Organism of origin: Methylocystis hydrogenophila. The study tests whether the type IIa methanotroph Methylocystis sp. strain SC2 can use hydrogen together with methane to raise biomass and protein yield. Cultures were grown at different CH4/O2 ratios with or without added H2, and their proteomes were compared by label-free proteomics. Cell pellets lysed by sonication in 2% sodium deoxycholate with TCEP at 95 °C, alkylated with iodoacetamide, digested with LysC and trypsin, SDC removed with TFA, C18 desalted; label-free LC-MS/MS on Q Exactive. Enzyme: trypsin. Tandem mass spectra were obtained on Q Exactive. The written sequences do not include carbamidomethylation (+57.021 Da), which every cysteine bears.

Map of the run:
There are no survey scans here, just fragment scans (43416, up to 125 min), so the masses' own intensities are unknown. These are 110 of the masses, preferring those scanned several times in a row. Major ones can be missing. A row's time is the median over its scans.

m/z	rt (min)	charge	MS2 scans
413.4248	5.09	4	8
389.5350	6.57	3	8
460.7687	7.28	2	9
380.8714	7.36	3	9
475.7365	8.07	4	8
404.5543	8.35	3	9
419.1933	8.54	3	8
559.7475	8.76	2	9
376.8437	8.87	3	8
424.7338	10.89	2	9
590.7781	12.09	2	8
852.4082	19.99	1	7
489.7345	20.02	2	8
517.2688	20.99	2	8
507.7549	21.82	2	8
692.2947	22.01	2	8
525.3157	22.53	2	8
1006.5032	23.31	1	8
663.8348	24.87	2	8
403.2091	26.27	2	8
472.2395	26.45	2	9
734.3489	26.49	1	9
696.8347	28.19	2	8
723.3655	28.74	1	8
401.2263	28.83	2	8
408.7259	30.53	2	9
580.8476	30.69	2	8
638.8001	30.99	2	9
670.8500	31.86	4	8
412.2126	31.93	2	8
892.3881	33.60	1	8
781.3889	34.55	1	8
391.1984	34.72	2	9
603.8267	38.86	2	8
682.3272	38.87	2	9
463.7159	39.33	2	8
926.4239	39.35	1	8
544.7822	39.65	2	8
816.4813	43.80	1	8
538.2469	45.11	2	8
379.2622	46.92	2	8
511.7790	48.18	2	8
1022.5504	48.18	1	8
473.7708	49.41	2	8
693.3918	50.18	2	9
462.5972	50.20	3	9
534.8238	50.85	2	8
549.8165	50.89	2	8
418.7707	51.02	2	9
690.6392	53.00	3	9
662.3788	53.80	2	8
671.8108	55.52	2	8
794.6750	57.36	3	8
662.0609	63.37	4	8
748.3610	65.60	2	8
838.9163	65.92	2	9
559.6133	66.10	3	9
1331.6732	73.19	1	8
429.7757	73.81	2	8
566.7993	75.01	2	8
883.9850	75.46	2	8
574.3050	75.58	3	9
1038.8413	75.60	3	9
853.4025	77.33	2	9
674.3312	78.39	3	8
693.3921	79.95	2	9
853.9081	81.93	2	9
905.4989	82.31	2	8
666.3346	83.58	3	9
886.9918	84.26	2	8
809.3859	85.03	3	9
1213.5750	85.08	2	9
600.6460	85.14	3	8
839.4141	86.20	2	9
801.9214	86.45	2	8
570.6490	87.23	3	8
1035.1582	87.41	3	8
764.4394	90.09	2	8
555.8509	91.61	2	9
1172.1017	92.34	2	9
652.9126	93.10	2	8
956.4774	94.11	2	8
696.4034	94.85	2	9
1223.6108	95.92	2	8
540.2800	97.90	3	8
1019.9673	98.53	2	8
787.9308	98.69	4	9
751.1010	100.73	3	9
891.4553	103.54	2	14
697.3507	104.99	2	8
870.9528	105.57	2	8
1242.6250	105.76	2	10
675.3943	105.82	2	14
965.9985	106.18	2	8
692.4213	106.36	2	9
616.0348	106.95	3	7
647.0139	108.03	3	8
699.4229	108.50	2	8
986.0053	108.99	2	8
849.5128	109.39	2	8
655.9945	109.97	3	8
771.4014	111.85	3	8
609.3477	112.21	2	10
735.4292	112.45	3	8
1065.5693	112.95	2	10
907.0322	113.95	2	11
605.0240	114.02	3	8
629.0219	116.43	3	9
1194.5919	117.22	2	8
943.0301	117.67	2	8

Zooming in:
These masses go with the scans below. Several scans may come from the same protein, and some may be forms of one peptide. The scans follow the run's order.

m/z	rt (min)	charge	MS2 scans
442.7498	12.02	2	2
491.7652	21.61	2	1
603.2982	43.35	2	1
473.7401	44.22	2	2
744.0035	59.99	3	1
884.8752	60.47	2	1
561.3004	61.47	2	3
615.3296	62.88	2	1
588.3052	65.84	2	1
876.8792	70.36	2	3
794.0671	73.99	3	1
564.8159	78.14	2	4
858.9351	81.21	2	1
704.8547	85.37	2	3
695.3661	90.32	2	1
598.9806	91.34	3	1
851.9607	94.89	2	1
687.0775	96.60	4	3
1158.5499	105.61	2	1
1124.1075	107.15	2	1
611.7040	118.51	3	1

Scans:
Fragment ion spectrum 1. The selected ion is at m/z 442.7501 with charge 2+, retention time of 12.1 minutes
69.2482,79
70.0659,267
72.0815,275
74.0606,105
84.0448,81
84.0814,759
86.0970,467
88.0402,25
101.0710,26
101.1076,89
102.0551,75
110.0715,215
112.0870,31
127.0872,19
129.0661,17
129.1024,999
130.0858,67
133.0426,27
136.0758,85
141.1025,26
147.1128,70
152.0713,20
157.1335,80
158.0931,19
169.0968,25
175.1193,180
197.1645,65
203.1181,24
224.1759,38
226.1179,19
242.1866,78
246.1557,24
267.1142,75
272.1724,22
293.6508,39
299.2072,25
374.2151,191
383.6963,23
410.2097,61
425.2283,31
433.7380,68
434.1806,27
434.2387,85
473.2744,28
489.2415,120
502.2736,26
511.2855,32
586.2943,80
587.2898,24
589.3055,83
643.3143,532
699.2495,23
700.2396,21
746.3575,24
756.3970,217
Marked peaks: P immonium = 70.0659; Q-NH3 immonium = 84.0448; K-NH3 immonium = 84.0814; L/I immonium = 86.0970; D immonium = 88.0402; Q immonium = 101.0710; a1 = 101.1076; R-NH3 immonium = 112.0870; y1-NH3 = 158.0931; y1 = 175.1193; b2-H2O = 224.1759; b2 = 242.1866; y2 = 246.1557; y5++ = 293.6508; b3 = 299.2072; y3 = 374.2151; precursor-NH3++ = 434.2387; y4 = 489.2415; b5 = 511.2855; y5 = 586.2943; y6 = 643.3143; y7 = 756.3970
Best candidate: KLGPDQAR
Estimated confidence: 50%
Other contenders: KLGDPQAR (25%)
The peaks leave doubt about the order of one residue pair.

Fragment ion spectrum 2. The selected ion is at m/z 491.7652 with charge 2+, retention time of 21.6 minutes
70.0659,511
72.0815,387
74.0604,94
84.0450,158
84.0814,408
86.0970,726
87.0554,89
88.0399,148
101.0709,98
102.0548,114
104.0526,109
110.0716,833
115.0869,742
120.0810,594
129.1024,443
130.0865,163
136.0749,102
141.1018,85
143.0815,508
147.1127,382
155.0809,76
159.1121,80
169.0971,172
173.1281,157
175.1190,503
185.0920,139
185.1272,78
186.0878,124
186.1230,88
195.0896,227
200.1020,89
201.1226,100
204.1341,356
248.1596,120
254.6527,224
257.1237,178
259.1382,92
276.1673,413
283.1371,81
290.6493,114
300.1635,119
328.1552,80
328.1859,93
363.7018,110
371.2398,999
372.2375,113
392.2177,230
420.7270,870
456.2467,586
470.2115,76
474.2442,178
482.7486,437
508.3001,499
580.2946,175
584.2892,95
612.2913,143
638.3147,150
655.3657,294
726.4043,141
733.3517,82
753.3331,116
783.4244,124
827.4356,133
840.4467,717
Marked peaks: P immonium = 70.0659; V immonium = 72.0815; H immonium = 110.0716; a2 = 115.0869; F immonium = 120.0810; b2 = 143.0815; y1 = 175.1190; internal-AGG = 186.0878; b3 = 200.1020; b4 = 257.1237; y5++ = 328.1859; y6++ = 363.7018; y3 = 371.2398; y7++ = 392.2177; y8++ = 420.7270; y9++ = 456.2467; y4 = 508.3001; a7 = 584.2892; b7 = 612.2913; y5 = 655.3657; y6 = 726.4043; y7 = 783.4244; y8 = 840.4467
Best candidate: AAGGAFHPVR
Estimated confidence: 99%

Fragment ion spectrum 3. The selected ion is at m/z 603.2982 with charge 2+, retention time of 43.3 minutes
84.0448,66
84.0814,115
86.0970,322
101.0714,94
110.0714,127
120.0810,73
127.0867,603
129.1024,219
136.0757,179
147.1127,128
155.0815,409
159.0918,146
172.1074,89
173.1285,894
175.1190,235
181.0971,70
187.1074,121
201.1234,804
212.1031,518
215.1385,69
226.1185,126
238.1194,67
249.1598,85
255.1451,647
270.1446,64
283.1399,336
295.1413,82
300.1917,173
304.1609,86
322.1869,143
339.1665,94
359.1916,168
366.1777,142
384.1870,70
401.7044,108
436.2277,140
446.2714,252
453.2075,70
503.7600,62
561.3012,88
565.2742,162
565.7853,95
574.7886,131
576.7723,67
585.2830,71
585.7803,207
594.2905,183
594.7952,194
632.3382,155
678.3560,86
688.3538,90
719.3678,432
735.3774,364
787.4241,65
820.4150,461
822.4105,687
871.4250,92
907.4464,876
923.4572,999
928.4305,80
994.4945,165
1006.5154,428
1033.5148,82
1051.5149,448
Marked peaks: E-H2O immonium = 84.0448; L/I immonium = 86.0970; F immonium = 120.0810; a2 = 127.0867; b2 = 155.0815; y1 = 175.1190; b3 = 212.1031; internal-PGA = 226.1185; a4 = 255.1451; b4 = 283.1399; y2 = 322.1869; y6-H2O++ = 359.1916; b5-H2O = 366.1777; b5 = 384.1870; y3 = 436.2277; b6-H2O = 453.2075; y4 = 565.2742; y11-H2O++ = 565.7853; y11++ = 574.7886; precursor-H2O++ = 594.2905; precursor-H2O++ 13C = 594.7952; y5 = 678.3560; y6 = 735.3774; y7 = 822.4105; y8 = 923.4572; y9 = 994.4945; y10-H2O = 1033.5148; y10 = 1051.5149
Best candidate: GPGATSGIENFR
Estimated confidence: 99%
Further peaks fit a co-eluting peptide: SIVSTSADGLTR [z=2] - b2 = 201.1234; b3 = 300.1917; y4 = 446.2714; y5 = 561.3012; y6 = 632.3382; y7 = 719.3678; y8 = 820.4150; y9 = 907.4464; y10 = 1006.5154

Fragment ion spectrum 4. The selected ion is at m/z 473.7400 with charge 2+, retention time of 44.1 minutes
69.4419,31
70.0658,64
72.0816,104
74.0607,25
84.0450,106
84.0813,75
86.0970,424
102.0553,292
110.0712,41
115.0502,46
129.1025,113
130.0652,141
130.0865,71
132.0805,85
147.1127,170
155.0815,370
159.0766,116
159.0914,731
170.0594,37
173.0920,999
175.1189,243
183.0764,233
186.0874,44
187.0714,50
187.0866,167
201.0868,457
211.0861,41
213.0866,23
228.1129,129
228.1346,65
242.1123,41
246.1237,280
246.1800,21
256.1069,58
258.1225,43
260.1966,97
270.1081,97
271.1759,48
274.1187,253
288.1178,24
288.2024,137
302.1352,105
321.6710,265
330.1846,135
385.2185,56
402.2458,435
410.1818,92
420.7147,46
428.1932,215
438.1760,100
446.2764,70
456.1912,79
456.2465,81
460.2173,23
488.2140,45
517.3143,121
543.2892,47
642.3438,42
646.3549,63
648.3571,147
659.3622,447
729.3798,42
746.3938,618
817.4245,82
Marked peaks: E-H2O immonium = 84.0450; L/I immonium = 86.0970; a1 = 102.0553; internal-AS = 159.0766; W immonium = 159.0914; a2 = 173.0920; y1 = 175.1189; b2-H2O = 183.0764; internal-AN = 186.0874; b2 = 201.0868; internal-NI = 228.1346; internal-SW-CO = 246.1237; internal-SW-H2O = 256.1069; internal-WA = 258.1225; b3-H2O = 270.1081; y2-NH3 = 271.1759; internal-SW = 274.1187; b3 = 288.1178; y2 = 288.2024; y5-NH3++ = 321.6710; y5++ = 330.1846; y3-NH3 = 385.2185; y3 = 402.2458; b4-H2O = 456.1912; y5 = 659.3622; y6 = 746.3938; y7 = 817.4245
Best candidate: EASWANIR
Estimated confidence: 99%

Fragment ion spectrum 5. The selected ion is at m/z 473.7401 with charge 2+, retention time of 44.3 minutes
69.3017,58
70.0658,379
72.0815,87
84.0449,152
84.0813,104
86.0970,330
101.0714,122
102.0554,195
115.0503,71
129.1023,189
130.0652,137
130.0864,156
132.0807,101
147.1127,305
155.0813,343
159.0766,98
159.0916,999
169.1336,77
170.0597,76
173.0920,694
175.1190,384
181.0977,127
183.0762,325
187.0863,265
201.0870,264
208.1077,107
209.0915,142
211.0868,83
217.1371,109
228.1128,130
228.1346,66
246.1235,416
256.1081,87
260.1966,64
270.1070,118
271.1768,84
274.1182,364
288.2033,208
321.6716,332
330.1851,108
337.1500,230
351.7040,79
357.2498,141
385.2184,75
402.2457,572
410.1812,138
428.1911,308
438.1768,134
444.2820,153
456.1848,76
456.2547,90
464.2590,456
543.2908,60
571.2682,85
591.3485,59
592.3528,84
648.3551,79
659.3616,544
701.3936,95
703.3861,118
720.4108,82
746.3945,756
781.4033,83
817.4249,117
Same precursor as scan 4 and at about the same time. The peaks in common include that scan's b2, y1, y2, y3, y5, y5++, y6 and y7.
Marked peaks: E-H2O immonium = 84.0449; L/I immonium = 86.0970; a1 = 102.0554; internal-AS = 159.0766; W immonium = 159.0916; a2 = 173.0920; y1 = 175.1190; b2-H2O = 183.0762; b2 = 201.0870; internal-NI = 228.1346; internal-SW-CO = 246.1235; internal-SW-H2O = 256.1081; b3-H2O = 270.1070; y2-NH3 = 271.1768; internal-SW = 274.1182; y2 = 288.2033; y5-NH3++ = 321.6716; y5++ = 330.1851; y3-NH3 = 385.2184; y3 = 402.2457; b4-H2O = 456.1848; y4-NH3 = 456.2547; y5 = 659.3616; y6 = 746.3945; y7 = 817.4249
Best candidate: EASWANIR
Estimated confidence: 99%

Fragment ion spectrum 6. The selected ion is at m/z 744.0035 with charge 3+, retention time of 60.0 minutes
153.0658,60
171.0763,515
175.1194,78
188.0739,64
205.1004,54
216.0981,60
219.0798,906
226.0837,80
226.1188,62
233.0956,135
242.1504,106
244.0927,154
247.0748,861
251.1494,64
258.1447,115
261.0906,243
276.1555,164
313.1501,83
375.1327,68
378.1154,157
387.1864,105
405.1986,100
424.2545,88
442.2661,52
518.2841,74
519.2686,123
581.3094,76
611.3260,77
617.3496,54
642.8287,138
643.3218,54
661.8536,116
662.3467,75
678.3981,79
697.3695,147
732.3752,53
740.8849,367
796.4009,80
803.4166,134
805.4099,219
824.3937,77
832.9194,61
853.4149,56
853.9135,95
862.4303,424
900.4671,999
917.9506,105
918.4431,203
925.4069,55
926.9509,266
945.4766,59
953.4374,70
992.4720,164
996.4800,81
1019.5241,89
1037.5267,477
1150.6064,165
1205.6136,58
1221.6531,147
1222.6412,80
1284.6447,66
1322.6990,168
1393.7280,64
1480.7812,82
Marked peaks: internal-EN-CO = 216.0981; a2 = 219.0798; internal-EN-H2O = 226.0837; internal-ME-CO = 233.0956; internal-EN = 244.0927; b2 = 247.0748; internal-IH = 251.1494; y2-H2O = 258.1447; internal-ME = 261.0906; y2 = 276.1555; internal-MEN = 375.1327; b3 = 378.1154; y3-H2O = 387.1864; y3 = 405.1986; y4 = 518.2841; y9++ = 519.2686; y11++ = 611.3260; y5 = 617.3496; y12++ = 661.8536; y13++ = 697.3695; y14-NH3++ = 732.3752; y14++ = 740.8849; y15-H2O++ = 796.4009; y7 = 803.4166; y15++ = 805.4099; y16-H2O++ = 853.4149; y16-NH3++ = 853.9135; y16++ = 862.4303; y8 = 900.4671; y17-H2O++ = 917.9506; y17-NH3++ = 918.4431; y17++ = 926.9509; y18++ = 992.4720; y9-H2O = 1019.5241; y9 = 1037.5267; y10 = 1150.6064; y11 = 1221.6531; y12 = 1322.6990; y13 = 1393.7280; y14 = 1480.7812
Best candidate: DMMENESATAIHPGEVIEEK
Estimated confidence: 99%

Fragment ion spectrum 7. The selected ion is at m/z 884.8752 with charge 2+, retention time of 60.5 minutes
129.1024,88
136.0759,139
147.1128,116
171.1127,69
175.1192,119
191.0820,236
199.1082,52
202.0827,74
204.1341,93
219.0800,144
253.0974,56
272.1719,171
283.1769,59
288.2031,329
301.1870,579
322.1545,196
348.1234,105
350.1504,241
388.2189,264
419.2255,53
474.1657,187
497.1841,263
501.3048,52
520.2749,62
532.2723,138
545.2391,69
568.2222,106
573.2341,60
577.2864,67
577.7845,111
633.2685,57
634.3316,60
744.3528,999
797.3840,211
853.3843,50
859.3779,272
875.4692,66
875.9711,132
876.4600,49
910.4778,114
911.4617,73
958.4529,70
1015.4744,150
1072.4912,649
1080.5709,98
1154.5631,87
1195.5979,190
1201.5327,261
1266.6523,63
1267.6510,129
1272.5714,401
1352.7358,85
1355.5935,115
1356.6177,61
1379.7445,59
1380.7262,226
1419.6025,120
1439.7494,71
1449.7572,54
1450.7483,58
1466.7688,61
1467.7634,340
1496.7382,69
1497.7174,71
Marked peaks: Y immonium = 136.0759; y1 = 175.1192; internal-M(+15.99)A = 219.0800; y2 = 288.2031; a2 = 322.1545; internal-M(+15.99)AE = 348.1234; b2 = 350.1504; b3 = 497.1841; y4 = 532.2723; b4 = 568.2222; b5-CH4SO = 633.2685; y6 = 744.3528; y7 = 859.3779; y8 = 958.4529; y9 = 1015.4744; y10 = 1072.4912; y11 = 1201.5327; y12 = 1272.5714; y13 = 1419.6025
Best candidate: YWM(+15.99)AEGGVDPDEDLR
Estimated confidence: 99%
Further peaks fit a co-eluting peptide: RPMLVGPNCAGIISPGK [z=2] - y1 = 147.1128; y2 = 204.1341; y3 = 301.1870; y4 = 388.2189; y5 = 501.3048; b12 = 1266.6523; b14 = 1466.7688

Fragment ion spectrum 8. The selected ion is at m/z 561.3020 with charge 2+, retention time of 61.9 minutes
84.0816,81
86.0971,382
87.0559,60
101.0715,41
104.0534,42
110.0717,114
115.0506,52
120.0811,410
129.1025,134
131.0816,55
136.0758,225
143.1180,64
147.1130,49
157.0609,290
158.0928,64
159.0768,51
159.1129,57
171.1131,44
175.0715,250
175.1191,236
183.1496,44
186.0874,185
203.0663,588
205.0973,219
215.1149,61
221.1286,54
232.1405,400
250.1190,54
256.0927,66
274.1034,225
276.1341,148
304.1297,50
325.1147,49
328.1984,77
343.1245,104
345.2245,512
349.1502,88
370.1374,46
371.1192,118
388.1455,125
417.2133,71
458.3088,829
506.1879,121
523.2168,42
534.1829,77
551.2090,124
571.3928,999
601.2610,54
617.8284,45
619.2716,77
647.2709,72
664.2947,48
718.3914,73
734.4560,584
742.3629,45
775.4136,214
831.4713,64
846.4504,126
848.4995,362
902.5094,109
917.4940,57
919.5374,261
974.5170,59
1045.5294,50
Marked peaks: L/I immonium = 86.0971; N immonium = 87.0559; Y immonium = 136.0758; internal-IG-CO = 143.1180; y1-NH3 = 158.0928; internal-IG = 171.1131; a2 = 175.0715; y1 = 175.1191; internal-AN = 186.0874; b2 = 203.0663; y2-NH3 = 215.1149; y2 = 232.1405; b3-H2O = 256.0927; b3 = 274.1034; y3-NH3 = 328.1984; y3 = 345.2245; internal-ANY = 349.1502; b4-H2O = 370.1374; b4-NH3 = 371.1192; b4 = 388.1455; y4 = 458.3088; a5 = 523.2168; b5-NH3 = 534.1829; b5 = 551.2090; y5 = 571.3928; b6-NH3 = 647.2709; b6 = 664.2947; y6 = 734.4560; y7-NH3 = 831.4713; y7 = 848.4995; y8-NH3 = 902.5094; y8 = 919.5374
Best candidate: SDANYLIIGR
Estimated confidence: 99%
Further peaks fit a co-eluting peptide: FGAAGGEMLIR [z=2] - b2 = 205.0973; b3 = 276.1341; y6 = 718.3914; y7 = 775.4136; y8 = 846.4504; y9 = 917.4940

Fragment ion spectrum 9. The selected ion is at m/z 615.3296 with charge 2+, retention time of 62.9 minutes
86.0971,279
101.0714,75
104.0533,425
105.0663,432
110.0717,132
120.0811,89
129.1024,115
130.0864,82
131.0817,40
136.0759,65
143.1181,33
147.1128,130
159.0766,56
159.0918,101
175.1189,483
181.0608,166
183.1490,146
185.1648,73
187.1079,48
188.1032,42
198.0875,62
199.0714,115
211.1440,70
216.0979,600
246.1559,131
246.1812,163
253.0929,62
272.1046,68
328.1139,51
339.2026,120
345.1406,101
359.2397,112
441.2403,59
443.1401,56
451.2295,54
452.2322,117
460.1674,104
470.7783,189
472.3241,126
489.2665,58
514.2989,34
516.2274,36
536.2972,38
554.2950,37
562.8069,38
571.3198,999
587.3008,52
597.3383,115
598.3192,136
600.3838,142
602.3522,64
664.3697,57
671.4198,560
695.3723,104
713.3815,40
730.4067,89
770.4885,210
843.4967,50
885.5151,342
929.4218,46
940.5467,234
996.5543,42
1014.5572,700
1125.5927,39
Marked peaks: L/I immonium = 86.0971; Q immonium = 101.0714; y1 = 175.1189; a2 = 188.1032; b2-H2O = 198.0875; b2-NH3 = 199.0714; b2 = 216.0979; y2 = 246.1559; b3-NH3 = 328.1139; b3 = 345.1406; y3 = 359.2397; b4-NH3 = 443.1401; b4 = 460.1674; y4 = 472.3241; y10-H2O++ = 562.8069; y5 = 600.3838; y6 = 671.4198; y7 = 770.4885; y8 = 885.5151; y9-H2O = 996.5543; y9 = 1014.5572; y10-NH3 = 1125.5927
Best candidate: SQEDVAQLLAR
Estimated confidence: 99%

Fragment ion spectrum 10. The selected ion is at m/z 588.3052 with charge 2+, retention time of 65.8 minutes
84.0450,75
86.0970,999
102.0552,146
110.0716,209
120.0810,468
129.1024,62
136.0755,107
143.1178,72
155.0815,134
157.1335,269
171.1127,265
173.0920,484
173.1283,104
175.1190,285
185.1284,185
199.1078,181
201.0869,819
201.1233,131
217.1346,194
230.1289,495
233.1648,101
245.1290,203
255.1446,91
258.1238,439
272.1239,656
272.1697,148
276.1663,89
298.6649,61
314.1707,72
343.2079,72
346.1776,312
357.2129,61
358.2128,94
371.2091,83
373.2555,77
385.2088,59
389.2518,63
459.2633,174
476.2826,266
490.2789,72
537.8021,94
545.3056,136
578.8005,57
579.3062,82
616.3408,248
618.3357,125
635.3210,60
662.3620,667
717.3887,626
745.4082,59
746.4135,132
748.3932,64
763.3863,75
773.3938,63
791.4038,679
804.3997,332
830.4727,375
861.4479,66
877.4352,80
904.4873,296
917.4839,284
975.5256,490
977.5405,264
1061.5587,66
Marked peaks: E-H2O immonium = 84.0450; L/I immonium = 86.0970; E immonium = 102.0552; internal-AL-CO = 157.1335; a2 = 173.0920; internal-SI-CO = 173.1283; y1 = 175.1190; internal-AL = 185.1284; b2 = 201.0869; internal-SI = 201.1233; b3 = 272.1239; y2 = 276.1663; internal-EAL = 314.1707; a4 = 357.2129; b4 = 385.2088; y3 = 389.2518; y4 = 476.2826; precursor-H2O++ = 579.3062; y5 = 662.3620; y6-H2O = 773.3938; y6 = 791.4038; y7 = 904.4873; y8 = 975.5256
Best candidate: AEALEWSITR
Estimated confidence: 99%

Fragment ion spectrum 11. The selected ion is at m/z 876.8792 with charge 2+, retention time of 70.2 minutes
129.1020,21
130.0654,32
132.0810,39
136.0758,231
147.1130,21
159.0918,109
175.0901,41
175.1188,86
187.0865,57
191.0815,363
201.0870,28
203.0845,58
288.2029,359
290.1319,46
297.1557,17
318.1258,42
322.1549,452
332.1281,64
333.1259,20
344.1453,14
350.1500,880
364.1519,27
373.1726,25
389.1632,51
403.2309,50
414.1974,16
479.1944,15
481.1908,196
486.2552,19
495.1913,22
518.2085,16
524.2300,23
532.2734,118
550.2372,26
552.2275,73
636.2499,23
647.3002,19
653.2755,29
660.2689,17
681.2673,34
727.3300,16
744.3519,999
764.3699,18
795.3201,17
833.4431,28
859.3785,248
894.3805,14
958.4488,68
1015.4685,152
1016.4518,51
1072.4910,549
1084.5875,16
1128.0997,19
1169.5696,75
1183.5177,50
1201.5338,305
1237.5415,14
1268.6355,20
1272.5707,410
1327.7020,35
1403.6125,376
Against scan 7, the neutral mass is about 15.99 Da lighter. The peaks in common include that scan's y4, y6, y7, y8, y9, y10, y11 and y12. Moved by the same mass: that scan's b3 to 481.1908, b4 to 552.2275, y13 to 1403.6125.
Marked peaks: Y immonium = 136.0758; W immonium = 159.0918; internal-MA-CO = 175.0901; y1 = 175.1188; internal-AE = 201.0870; internal-MA = 203.0845; y2 = 288.2029; internal-WM-CO = 290.1319; internal-WM = 318.1258; a2 = 322.1549; internal-MAE = 332.1281; b2 = 350.1500; internal-WMA = 389.1632; y3 = 403.2309; b3 = 481.1908; internal-WMAE = 518.2085; a4 = 524.2300; y4 = 532.2734; b4 = 552.2275; y5 = 647.3002; a5 = 653.2755; b5 = 681.2673; y6-NH3 = 727.3300; y6 = 744.3519; b7 = 795.3201; y7 = 859.3785; b8 = 894.3805; y8 = 958.4488; y9 = 1015.4685; y10 = 1072.4910; y11-H2O = 1183.5177; y11 = 1201.5338; y12 = 1272.5707; y13 = 1403.6125
Best candidate: YWMAEGGVDPDEDLR
Estimated confidence: 99%

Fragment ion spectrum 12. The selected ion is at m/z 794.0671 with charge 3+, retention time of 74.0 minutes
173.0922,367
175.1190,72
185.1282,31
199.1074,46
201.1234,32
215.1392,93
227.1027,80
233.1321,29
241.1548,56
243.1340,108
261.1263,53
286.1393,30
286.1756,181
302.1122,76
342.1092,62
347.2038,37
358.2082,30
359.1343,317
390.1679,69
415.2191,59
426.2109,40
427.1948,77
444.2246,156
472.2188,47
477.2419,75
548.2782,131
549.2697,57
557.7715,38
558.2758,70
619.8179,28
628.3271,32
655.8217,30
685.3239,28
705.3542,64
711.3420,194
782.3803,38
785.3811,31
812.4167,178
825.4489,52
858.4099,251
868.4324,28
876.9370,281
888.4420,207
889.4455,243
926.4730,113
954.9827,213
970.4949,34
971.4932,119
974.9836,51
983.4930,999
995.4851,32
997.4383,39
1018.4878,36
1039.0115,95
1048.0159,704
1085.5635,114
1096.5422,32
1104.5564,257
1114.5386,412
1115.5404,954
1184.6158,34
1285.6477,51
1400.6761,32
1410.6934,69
Marked peaks: nothing assigned
Best candidate: no confident match

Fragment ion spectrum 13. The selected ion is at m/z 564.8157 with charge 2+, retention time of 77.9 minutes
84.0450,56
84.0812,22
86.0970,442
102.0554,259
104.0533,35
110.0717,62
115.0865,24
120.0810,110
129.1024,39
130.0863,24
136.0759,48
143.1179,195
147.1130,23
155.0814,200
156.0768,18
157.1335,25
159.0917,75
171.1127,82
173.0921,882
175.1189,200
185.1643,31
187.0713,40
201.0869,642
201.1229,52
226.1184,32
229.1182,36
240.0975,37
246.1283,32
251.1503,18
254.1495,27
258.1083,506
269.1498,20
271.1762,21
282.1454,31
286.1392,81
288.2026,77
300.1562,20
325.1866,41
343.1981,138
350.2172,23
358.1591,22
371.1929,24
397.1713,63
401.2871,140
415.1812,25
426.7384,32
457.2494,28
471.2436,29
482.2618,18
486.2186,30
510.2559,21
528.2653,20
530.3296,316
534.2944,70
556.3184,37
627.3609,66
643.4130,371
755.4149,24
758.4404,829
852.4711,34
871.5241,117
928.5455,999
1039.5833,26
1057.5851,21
Marked peaks: nothing assigned
Best candidate: none found

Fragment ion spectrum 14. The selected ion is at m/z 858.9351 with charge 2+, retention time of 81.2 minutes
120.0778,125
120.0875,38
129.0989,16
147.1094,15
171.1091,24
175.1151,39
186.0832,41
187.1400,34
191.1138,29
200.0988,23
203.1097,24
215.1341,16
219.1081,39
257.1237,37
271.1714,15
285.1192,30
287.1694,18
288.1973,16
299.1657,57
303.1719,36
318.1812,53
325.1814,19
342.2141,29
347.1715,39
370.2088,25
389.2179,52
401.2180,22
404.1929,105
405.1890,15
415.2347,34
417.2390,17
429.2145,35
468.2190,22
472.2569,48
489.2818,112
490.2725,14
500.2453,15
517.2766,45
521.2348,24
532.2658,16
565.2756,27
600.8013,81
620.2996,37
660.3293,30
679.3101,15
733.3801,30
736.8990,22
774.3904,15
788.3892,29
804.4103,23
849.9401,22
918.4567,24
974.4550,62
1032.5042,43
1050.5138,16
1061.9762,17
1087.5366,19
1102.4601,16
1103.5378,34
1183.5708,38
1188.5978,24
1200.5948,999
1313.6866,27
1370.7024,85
Marked peaks: internal-AQG = 257.1237; b3 = 347.1715; internal-AQGL = 370.2088; b4 = 404.1929; internal-PANNA = 468.2190; a5 = 489.2818; b5-NH3 = 500.2453; b5 = 517.2766; y11++ = 600.8013; y5 = 620.2996; y6 = 733.3801; y7 = 804.4103; precursor-H2O++ = 849.9401; y8 = 918.4567; y9 = 1032.5042; y10 = 1103.5378; y11-NH3 = 1183.5708; y11 = 1200.5948; y12 = 1313.6866; y13 = 1370.7024
Best candidate: FAQGLPANNALMWGAR
Estimated confidence: 99%

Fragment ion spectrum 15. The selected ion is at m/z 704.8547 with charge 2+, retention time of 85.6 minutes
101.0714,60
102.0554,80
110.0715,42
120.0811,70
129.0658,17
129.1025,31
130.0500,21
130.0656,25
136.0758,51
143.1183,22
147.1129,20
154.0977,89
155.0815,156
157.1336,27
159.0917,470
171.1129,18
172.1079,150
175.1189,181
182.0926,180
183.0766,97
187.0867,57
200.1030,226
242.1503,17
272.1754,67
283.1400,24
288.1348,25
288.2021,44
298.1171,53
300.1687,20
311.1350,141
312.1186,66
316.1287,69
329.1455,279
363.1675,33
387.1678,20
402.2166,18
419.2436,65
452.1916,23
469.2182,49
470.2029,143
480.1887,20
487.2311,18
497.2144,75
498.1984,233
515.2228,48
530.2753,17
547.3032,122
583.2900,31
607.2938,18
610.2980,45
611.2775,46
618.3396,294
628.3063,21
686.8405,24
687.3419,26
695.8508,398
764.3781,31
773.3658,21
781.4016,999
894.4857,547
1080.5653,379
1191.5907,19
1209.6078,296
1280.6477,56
Marked peaks: a1 = 101.0714; E immonium = 102.0554; Y immonium = 136.0758; W immonium = 159.0917; a2 = 172.1079; y1 = 175.1189; b2-H2O = 182.0926; b2-NH3 = 183.0766; b2 = 200.1030; internal-WI-CO = 272.1754; internal-EW-CO = 288.1348; y2 = 288.2021; internal-EW-H2O = 298.1171; internal-WI = 300.1687; b3-H2O = 311.1350; b3-NH3 = 312.1186; internal-EW = 316.1287; b3 = 329.1455; internal-YAQ = 363.1675; internal-AEW = 387.1678; y3-NH3 = 402.2166; y3 = 419.2436; a4 = 487.2311; b4-H2O = 497.2144; b4-NH3 = 498.1984; b4 = 515.2228; y4-NH3 = 530.2753; y4 = 547.3032; b5-H2O = 610.2980; b5-NH3 = 611.2775; y5 = 618.3396; b5 = 628.3063; precursor-H2O++ = 695.8508; y6-NH3 = 764.3781; b6-H2O = 773.3658; y6 = 781.4016; y7 = 894.4857; y8 = 1080.5653; y9-H2O = 1191.5907; y9 = 1209.6078; y10 = 1280.6477
Best candidate: QAEWIYAQMLR
Estimated confidence: 99%

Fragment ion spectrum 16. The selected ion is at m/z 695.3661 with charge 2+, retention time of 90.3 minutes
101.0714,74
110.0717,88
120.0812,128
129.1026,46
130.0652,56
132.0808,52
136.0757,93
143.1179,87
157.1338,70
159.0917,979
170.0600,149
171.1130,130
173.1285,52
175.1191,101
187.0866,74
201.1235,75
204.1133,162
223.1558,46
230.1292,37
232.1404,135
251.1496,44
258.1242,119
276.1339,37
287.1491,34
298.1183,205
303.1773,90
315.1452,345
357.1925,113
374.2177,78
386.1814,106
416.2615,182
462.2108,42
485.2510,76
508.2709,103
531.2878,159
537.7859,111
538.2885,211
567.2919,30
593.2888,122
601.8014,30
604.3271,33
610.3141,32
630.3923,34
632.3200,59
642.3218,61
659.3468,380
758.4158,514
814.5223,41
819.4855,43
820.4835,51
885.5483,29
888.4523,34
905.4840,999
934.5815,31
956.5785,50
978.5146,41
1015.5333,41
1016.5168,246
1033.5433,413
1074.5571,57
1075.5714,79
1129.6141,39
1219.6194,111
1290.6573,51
Marked peaks: Q immonium = 101.0714; F immonium = 120.0812; a2 = 143.1179; W immonium = 159.0917; b2 = 171.1130; y1 = 175.1191; internal-AW-CO = 230.1292; y2 = 232.1404; internal-AW = 258.1242; internal-QF = 276.1339; internal-WQ-CO = 287.1491; y3 = 303.1773; internal-WQ = 315.1452; b3 = 357.1925; internal-AWQ = 386.1814; y4 = 416.2615; internal-WQF = 462.2108; b4 = 485.2510; y9-H2O++ = 508.2709; y5 = 531.2878; y10-NH3++ = 601.8014; a5 = 604.3271; y10++ = 610.3141; b5 = 632.3200; y6-NH3 = 642.3218; y6 = 659.3468; y7 = 758.4158; y8-NH3 = 888.4523; y8 = 905.4840; y9-H2O = 1015.5333; y9-NH3 = 1016.5168; y9 = 1033.5433; y10 = 1219.6194; y11 = 1290.6573
Best candidate: VAWQFVQDLAGR
Estimated confidence: 99%

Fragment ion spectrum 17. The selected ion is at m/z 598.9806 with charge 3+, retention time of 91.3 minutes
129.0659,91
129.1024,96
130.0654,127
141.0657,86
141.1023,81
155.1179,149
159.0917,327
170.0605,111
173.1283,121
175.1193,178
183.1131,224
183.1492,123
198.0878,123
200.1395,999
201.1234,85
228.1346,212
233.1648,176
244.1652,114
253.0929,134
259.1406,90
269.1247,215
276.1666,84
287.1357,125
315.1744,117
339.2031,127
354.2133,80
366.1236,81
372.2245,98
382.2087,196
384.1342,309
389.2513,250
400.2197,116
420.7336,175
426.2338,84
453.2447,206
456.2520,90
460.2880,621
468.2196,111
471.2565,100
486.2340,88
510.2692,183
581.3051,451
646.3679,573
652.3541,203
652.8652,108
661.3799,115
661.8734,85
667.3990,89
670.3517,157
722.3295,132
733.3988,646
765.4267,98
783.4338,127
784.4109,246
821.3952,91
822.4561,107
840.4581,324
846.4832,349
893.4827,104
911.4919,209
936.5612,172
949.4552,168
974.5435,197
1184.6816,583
Marked peaks: W immonium = 159.0917; internal-LS-CO = 173.1283; y1 = 175.1193; internal-LS-H2O = 183.1131; a2 = 200.1395; internal-LS = 201.1234; b2 = 228.1346; internal-DH = 253.0929; y2-NH3 = 259.1406; y2 = 276.1666; y5-NH3++ = 315.1744; internal-PIQ = 339.2031; y3-NH3 = 372.2245; internal-MDH = 384.1342; y3 = 389.2513; y4 = 460.2880; y5 = 646.3679; y11-NH3++ = 652.8652; y11++ = 661.3799; y6 = 733.3988; y13++ = 784.4109; b7 = 821.3952; y7 = 846.4832; b8 = 949.4552; y8 = 974.5435; y10 = 1184.6816
Best candidate: NLMDHPIQLSWALTR
Estimated confidence: 99%

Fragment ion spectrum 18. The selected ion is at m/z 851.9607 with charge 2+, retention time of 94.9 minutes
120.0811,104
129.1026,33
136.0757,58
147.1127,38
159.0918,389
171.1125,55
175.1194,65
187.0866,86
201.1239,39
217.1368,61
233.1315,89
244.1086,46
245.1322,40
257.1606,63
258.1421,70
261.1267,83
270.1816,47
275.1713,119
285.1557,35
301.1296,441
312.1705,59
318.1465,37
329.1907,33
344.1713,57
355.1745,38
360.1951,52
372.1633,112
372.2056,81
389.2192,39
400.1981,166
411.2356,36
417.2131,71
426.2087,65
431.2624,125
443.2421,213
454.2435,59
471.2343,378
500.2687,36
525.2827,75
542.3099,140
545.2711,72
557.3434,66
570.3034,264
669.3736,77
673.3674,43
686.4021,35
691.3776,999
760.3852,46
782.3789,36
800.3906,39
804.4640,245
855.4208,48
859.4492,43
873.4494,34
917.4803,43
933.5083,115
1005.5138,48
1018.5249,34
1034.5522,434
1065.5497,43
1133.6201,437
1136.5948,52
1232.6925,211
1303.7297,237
Marked peaks: y1-H2O = 129.1026; Y immonium = 136.0757; y1 = 147.1127; W immonium = 159.0918; internal-VA = 171.1125; internal-VT = 201.1239; internal-GW = 244.1086; y2-H2O = 257.1606; y2-NH3 = 258.1421; internal-VAV = 270.1816; y2 = 275.1713; internal-GVQ = 285.1557; b3 = 301.1296; internal-PYG = 318.1465; a4 = 372.2056; b4 = 400.1981; internal-PYGV = 417.2131; y4 = 431.2624; a5 = 443.2421; b5 = 471.2343; a6 = 542.3099; internal-PYGVQ = 545.2711; b6 = 570.3034; b7 = 669.3736; y6 = 691.3776; y7 = 804.4640; y8 = 933.5083; y9 = 1034.5522; y10 = 1133.6201; y11 = 1232.6925; y12 = 1303.7297
Best candidate: GGWVAVVTEIPYGVQK
Estimated confidence: 99%

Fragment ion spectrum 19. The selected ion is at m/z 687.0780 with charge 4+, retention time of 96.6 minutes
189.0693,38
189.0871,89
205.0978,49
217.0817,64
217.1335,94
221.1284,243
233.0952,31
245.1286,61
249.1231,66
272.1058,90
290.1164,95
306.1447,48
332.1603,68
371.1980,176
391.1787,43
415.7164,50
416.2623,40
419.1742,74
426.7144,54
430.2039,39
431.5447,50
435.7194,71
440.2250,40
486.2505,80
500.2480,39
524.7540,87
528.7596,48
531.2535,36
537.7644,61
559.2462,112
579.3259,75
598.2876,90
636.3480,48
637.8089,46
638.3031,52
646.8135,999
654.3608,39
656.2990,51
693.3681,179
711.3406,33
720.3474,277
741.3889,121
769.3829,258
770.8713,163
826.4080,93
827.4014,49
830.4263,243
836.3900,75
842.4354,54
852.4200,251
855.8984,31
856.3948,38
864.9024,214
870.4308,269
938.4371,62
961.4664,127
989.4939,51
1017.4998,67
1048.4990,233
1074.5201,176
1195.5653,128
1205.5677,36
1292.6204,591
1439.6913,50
Marked peaks: internal-GM = 189.0693; internal-FG = 205.0978; internal-FP-CO = 217.1335; internal-TF-CO = 221.1284; internal-MT = 233.0952; internal-FP = 245.1286; internal-TF = 249.1231; internal-GMT-H2O = 272.1058; internal-GMT = 290.1164; internal-TFG = 306.1447; internal-PFS = 332.1603; y6++ = 415.7164; y3 = 416.2623; b8-H2O++ = 426.7144; y10+++ = 431.5447; b8++ = 435.7194; b9-H2O++ = 500.2480; y8++ = 524.7540; b10-H2O++ = 528.7596; b10++ = 537.7644; y4 = 579.3259; y9++ = 598.2876; y10-H2O++ = 637.8089; y10-NH3++ = 638.3031; y10++ = 646.8135; b6 = 656.2990; y5 = 693.3681; y11-H2O++ = 711.3406; y11++ = 720.3474; a7 = 741.3889; b7 = 769.3829; y12++ = 770.8713; y6 = 830.4263; y13++ = 836.3900; a8 = 842.4354; b8-H2O = 852.4200; y14-H2O++ = 855.8984; y14-NH3++ = 856.3948; y14++ = 864.9024; b8 = 870.4308; y15++ = 938.4371; y7 = 961.4664; b9 = 1017.4998; y8 = 1048.4990; b10 = 1074.5201; y9 = 1195.5653; b11 = 1205.5677; y10 = 1292.6204; y11 = 1439.6913
Best candidate: AEGREP(+15.99)LTFGMTFPFSMHNYQLR
Estimated confidence: 99%

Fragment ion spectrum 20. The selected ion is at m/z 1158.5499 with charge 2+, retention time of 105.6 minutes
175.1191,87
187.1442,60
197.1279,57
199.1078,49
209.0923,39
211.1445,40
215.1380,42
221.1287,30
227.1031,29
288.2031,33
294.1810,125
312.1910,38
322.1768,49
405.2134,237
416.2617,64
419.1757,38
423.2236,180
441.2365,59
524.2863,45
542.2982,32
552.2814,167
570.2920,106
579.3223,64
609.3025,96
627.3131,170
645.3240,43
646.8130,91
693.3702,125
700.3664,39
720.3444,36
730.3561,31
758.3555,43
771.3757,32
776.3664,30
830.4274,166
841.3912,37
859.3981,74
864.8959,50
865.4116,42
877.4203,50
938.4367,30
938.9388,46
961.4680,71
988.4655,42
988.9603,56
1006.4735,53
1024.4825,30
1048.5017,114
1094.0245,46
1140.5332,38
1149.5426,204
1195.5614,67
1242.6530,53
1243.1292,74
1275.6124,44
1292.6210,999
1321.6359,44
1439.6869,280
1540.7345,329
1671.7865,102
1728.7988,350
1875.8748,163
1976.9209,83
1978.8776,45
Compared with scan 19, the neutral mass is about 429.20 Da lighter. The peaks in common include scan 19's y8, y9, y10, y10++, y11, y11++, y14++ and y15++. Moved by the same mass: that scan's b6 to 227.1031 (b2 here), b8 to 441.2365 (b4 here), b10 to 645.3240 (b6 here), b11 to 776.3664 (b7 here).
Marked peaks: y1 = 175.1191; internal-LT-CO = 187.1442; internal-LT-H2O = 197.1279; a2 = 199.1078; b2-H2O = 209.0923; internal-PL = 211.1445; internal-LT = 215.1380; b2 = 227.1031; y2 = 288.2031; a3 = 312.1910; b3-H2O = 322.1768; internal-YQL = 405.2134; y3 = 416.2617; b4-H2O = 423.2236; b4 = 441.2365; b5-H2O = 570.2920; y4 = 579.3223; b6-H2O = 627.3131; b6 = 645.3240; y10++ = 646.8130; y5 = 693.3702; y11++ = 720.3444; b7-H2O = 758.3555; b7 = 776.3664; y6 = 830.4274; b8-H2O = 859.3981; y14++ = 864.8959; b8 = 877.4203; y15++ = 938.4367; y15++ 13C = 938.9388; y7 = 961.4680; y16++ = 988.9603; b9-H2O = 1006.4735; b9 = 1024.4825; y8 = 1048.5017; y18++ = 1094.0245; precursor-H2O++ = 1149.5426; y9 = 1195.5614; y10 = 1292.6210; y11 = 1439.6869; y12 = 1540.7345; y13 = 1671.7865; y14 = 1728.7988; y15 = 1875.8748; y16 = 1976.9209
Best candidate: EPLTFGMTFPFSMHNYQLR
Estimated confidence: 99%

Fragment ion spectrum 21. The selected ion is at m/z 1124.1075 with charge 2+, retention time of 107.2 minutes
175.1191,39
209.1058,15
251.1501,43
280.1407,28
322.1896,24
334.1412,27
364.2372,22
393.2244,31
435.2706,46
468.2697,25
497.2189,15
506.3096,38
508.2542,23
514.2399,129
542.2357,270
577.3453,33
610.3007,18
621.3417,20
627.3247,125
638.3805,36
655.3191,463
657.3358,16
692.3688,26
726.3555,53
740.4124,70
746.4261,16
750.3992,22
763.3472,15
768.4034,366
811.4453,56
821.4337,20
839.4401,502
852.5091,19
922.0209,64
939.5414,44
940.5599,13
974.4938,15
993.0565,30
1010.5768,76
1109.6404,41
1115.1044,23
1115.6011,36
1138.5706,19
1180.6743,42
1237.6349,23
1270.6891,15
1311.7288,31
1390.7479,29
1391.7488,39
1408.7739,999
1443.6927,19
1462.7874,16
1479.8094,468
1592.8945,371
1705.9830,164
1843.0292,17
Marked peaks: y1 = 175.1191; internal-HL = 251.1501; internal-AAH = 280.1407; internal-AHL = 322.1896; b3 = 334.1412; internal-HLL = 364.2372; internal-AAHL = 393.2244; internal-AHLL = 435.2706; y4 = 468.2697; a5 = 514.2399; b5 = 542.2357; y6-NH3 = 621.3417; a6 = 627.3247; y6 = 638.3805; b6 = 655.3191; y15++ = 740.4124; b7-H2O = 750.3992; b7 = 768.4034; a8 = 811.4453; b8-H2O = 821.4337; b8 = 839.4401; y8 = 852.5091; y18++ = 922.0209; y9 = 939.5414; y20++ = 993.0565; y10 = 1010.5768; y11 = 1109.6404; precursor-H2O++ = 1115.1044; precursor-NH3++ = 1115.6011; b11 = 1138.5706; y12 = 1180.6743; b12 = 1237.6349; y13 = 1311.7288; y14-H2O = 1390.7479; y14-NH3 = 1391.7488; y14 = 1408.7739; y15-NH3 = 1462.7874; y15 = 1479.8094; y16 = 1592.8945; y17 = 1705.9830; y18 = 1843.0292
Best candidate: FDAAHLLAPMAVASTLGLGHVR
Estimated confidence: 99%

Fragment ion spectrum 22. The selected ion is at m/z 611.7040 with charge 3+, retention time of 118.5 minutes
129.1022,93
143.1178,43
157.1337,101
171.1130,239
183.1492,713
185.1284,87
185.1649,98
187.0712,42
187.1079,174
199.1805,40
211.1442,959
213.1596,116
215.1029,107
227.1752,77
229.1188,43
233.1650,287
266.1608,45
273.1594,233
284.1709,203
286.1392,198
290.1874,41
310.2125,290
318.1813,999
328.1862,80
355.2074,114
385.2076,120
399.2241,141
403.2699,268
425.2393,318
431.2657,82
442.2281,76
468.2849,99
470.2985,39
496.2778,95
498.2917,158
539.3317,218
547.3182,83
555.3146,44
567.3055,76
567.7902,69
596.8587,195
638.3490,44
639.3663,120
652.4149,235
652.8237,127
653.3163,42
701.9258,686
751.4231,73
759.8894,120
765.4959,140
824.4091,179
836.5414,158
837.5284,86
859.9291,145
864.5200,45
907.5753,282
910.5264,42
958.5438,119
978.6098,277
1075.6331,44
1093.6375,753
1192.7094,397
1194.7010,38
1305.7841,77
Marked peaks: y1-H2O = 129.1022; a2 = 143.1178; internal-AL-CO = 157.1337; b2 = 171.1130; internal-IP-CO = 183.1492; internal-AL = 185.1284; internal-LV-CO = 185.1649; internal-DA = 187.0712; internal-VD-CO = 187.1079; internal-LL-CO = 199.1805; internal-IP = 211.1442; internal-LV = 213.1596; internal-VD = 215.1029; internal-LL = 227.1752; y2-H2O = 266.1608; y2 = 284.1709; internal-VDA = 286.1392; a3 = 290.1874; internal-PLV = 310.2125; b3 = 318.1813; internal-LVD = 328.1862; y3 = 355.2074; internal-LVDA = 399.2241; a4 = 403.2699; internal-PLVD = 425.2393; b4 = 431.2657; internal-PLVDA = 496.2778; y5 = 539.3317; y11++ = 547.3182; y12++ = 596.8587; y6 = 652.4149; y14++ = 701.9258; y7 = 765.4959; y8 = 836.5414; y9 = 907.5753; y10 = 978.6098; y11-H2O = 1075.6331; y11 = 1093.6375; y12 = 1192.7094; y13 = 1305.7841
Best candidate: IGFIPLVDAAALLIAAHK
Estimated confidence: 99%

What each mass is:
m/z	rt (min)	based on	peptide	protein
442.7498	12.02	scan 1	KLGPDQAR (uncertain)	-
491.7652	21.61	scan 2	AAGGAFHPVR	ATP-binding protein (A0ABX6EFI2)
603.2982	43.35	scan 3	GPGATSGIENFR	GMC family oxidoreductase (A0ABX6EG25)
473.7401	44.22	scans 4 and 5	EASWANIR	Nitrate transporter (A0A3G8M7D6)
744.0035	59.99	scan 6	DMMENESATAIHPGEVIEEK	ATP-binding protein (A0ABX6EFI2)
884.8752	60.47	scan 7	YWM(+15.99)AEGGVDPDEDLR	Nitrate transporter (A0A3G8M7D6)
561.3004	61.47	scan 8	SDANYLIIGR	Nitrate transporter (A0A3G8M7D6)
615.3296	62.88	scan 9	SQEDVAQLLAR	ATP-binding protein (A0ABX6EFI2)
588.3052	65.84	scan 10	AEALEWSITR	ATP-binding protein (A0ABX6EFI2)
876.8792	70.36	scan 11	YWMAEGGVDPDEDLR	Nitrate transporter (A0A3G8M7D6)
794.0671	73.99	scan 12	unlabelled	-
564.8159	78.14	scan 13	unlabelled	-
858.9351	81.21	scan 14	FAQGLPANNALMWGAR	ATP-binding protein (A0ABX6EFI2)
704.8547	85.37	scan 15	QAEWIYAQMLR	Nitrate transporter (A0A3G8M7D6)
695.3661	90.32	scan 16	VAWQFVQDLAGR	ATP-binding protein (A0ABX6EFI2)
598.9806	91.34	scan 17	NLMDHPIQLSWALTR	GMC family oxidoreductase (A0ABX6EG25)
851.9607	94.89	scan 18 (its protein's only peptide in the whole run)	GGWVAVVTEIPYGVQK	DNA topoisomerase 4 subunit A (A0A9W6LT48) (rests on one peptide)
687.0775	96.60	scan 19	AEGREP(+15.99)LTFGMTFPFSMHNYQLR	Nitrate transporter (A0A3G8M7D6)
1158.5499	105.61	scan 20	EPLTFGMTFPFSMHNYQLR	Nitrate transporter (A0A3G8M7D6)
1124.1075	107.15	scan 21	FDAAHLLAPMAVASTLGLGHVR	Nitrate transporter (A0A3G8M7D6)
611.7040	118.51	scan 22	IGFIPLVDAAALLIAAHK	Nitrate transporter (A0A3G8M7D6)

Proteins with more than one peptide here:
- Scans 2, 6, 9, 10, 14 and 16: 6 peptides of ATP-binding protein (F7D13_04545, A0ABX6EFI2, Methylocystis rosea). These scans cover residues 2-12, 40-49, 76-91, 187-206, 249-258 and 265-276 of its 282 residues.
- Scans 3 and 17: 2 peptides of GMC family oxidoreductase (F7D13_06655, A0ABX6EG25, Methylocystis rosea). These scans cover residues 308-322 and 330-341 of its 537 residues.
- Scans 4, 5, 7, 8, 11, 15, 19, 20, 21 and 22: 8 peptides of Nitrate transporter (EHO51_13510, A0A3G8M7D6, Methylocystis rosea). These scans cover residues 9-26, 41-48, 56-77, 128-165, 291-300 and 310-320 of its 382 residues.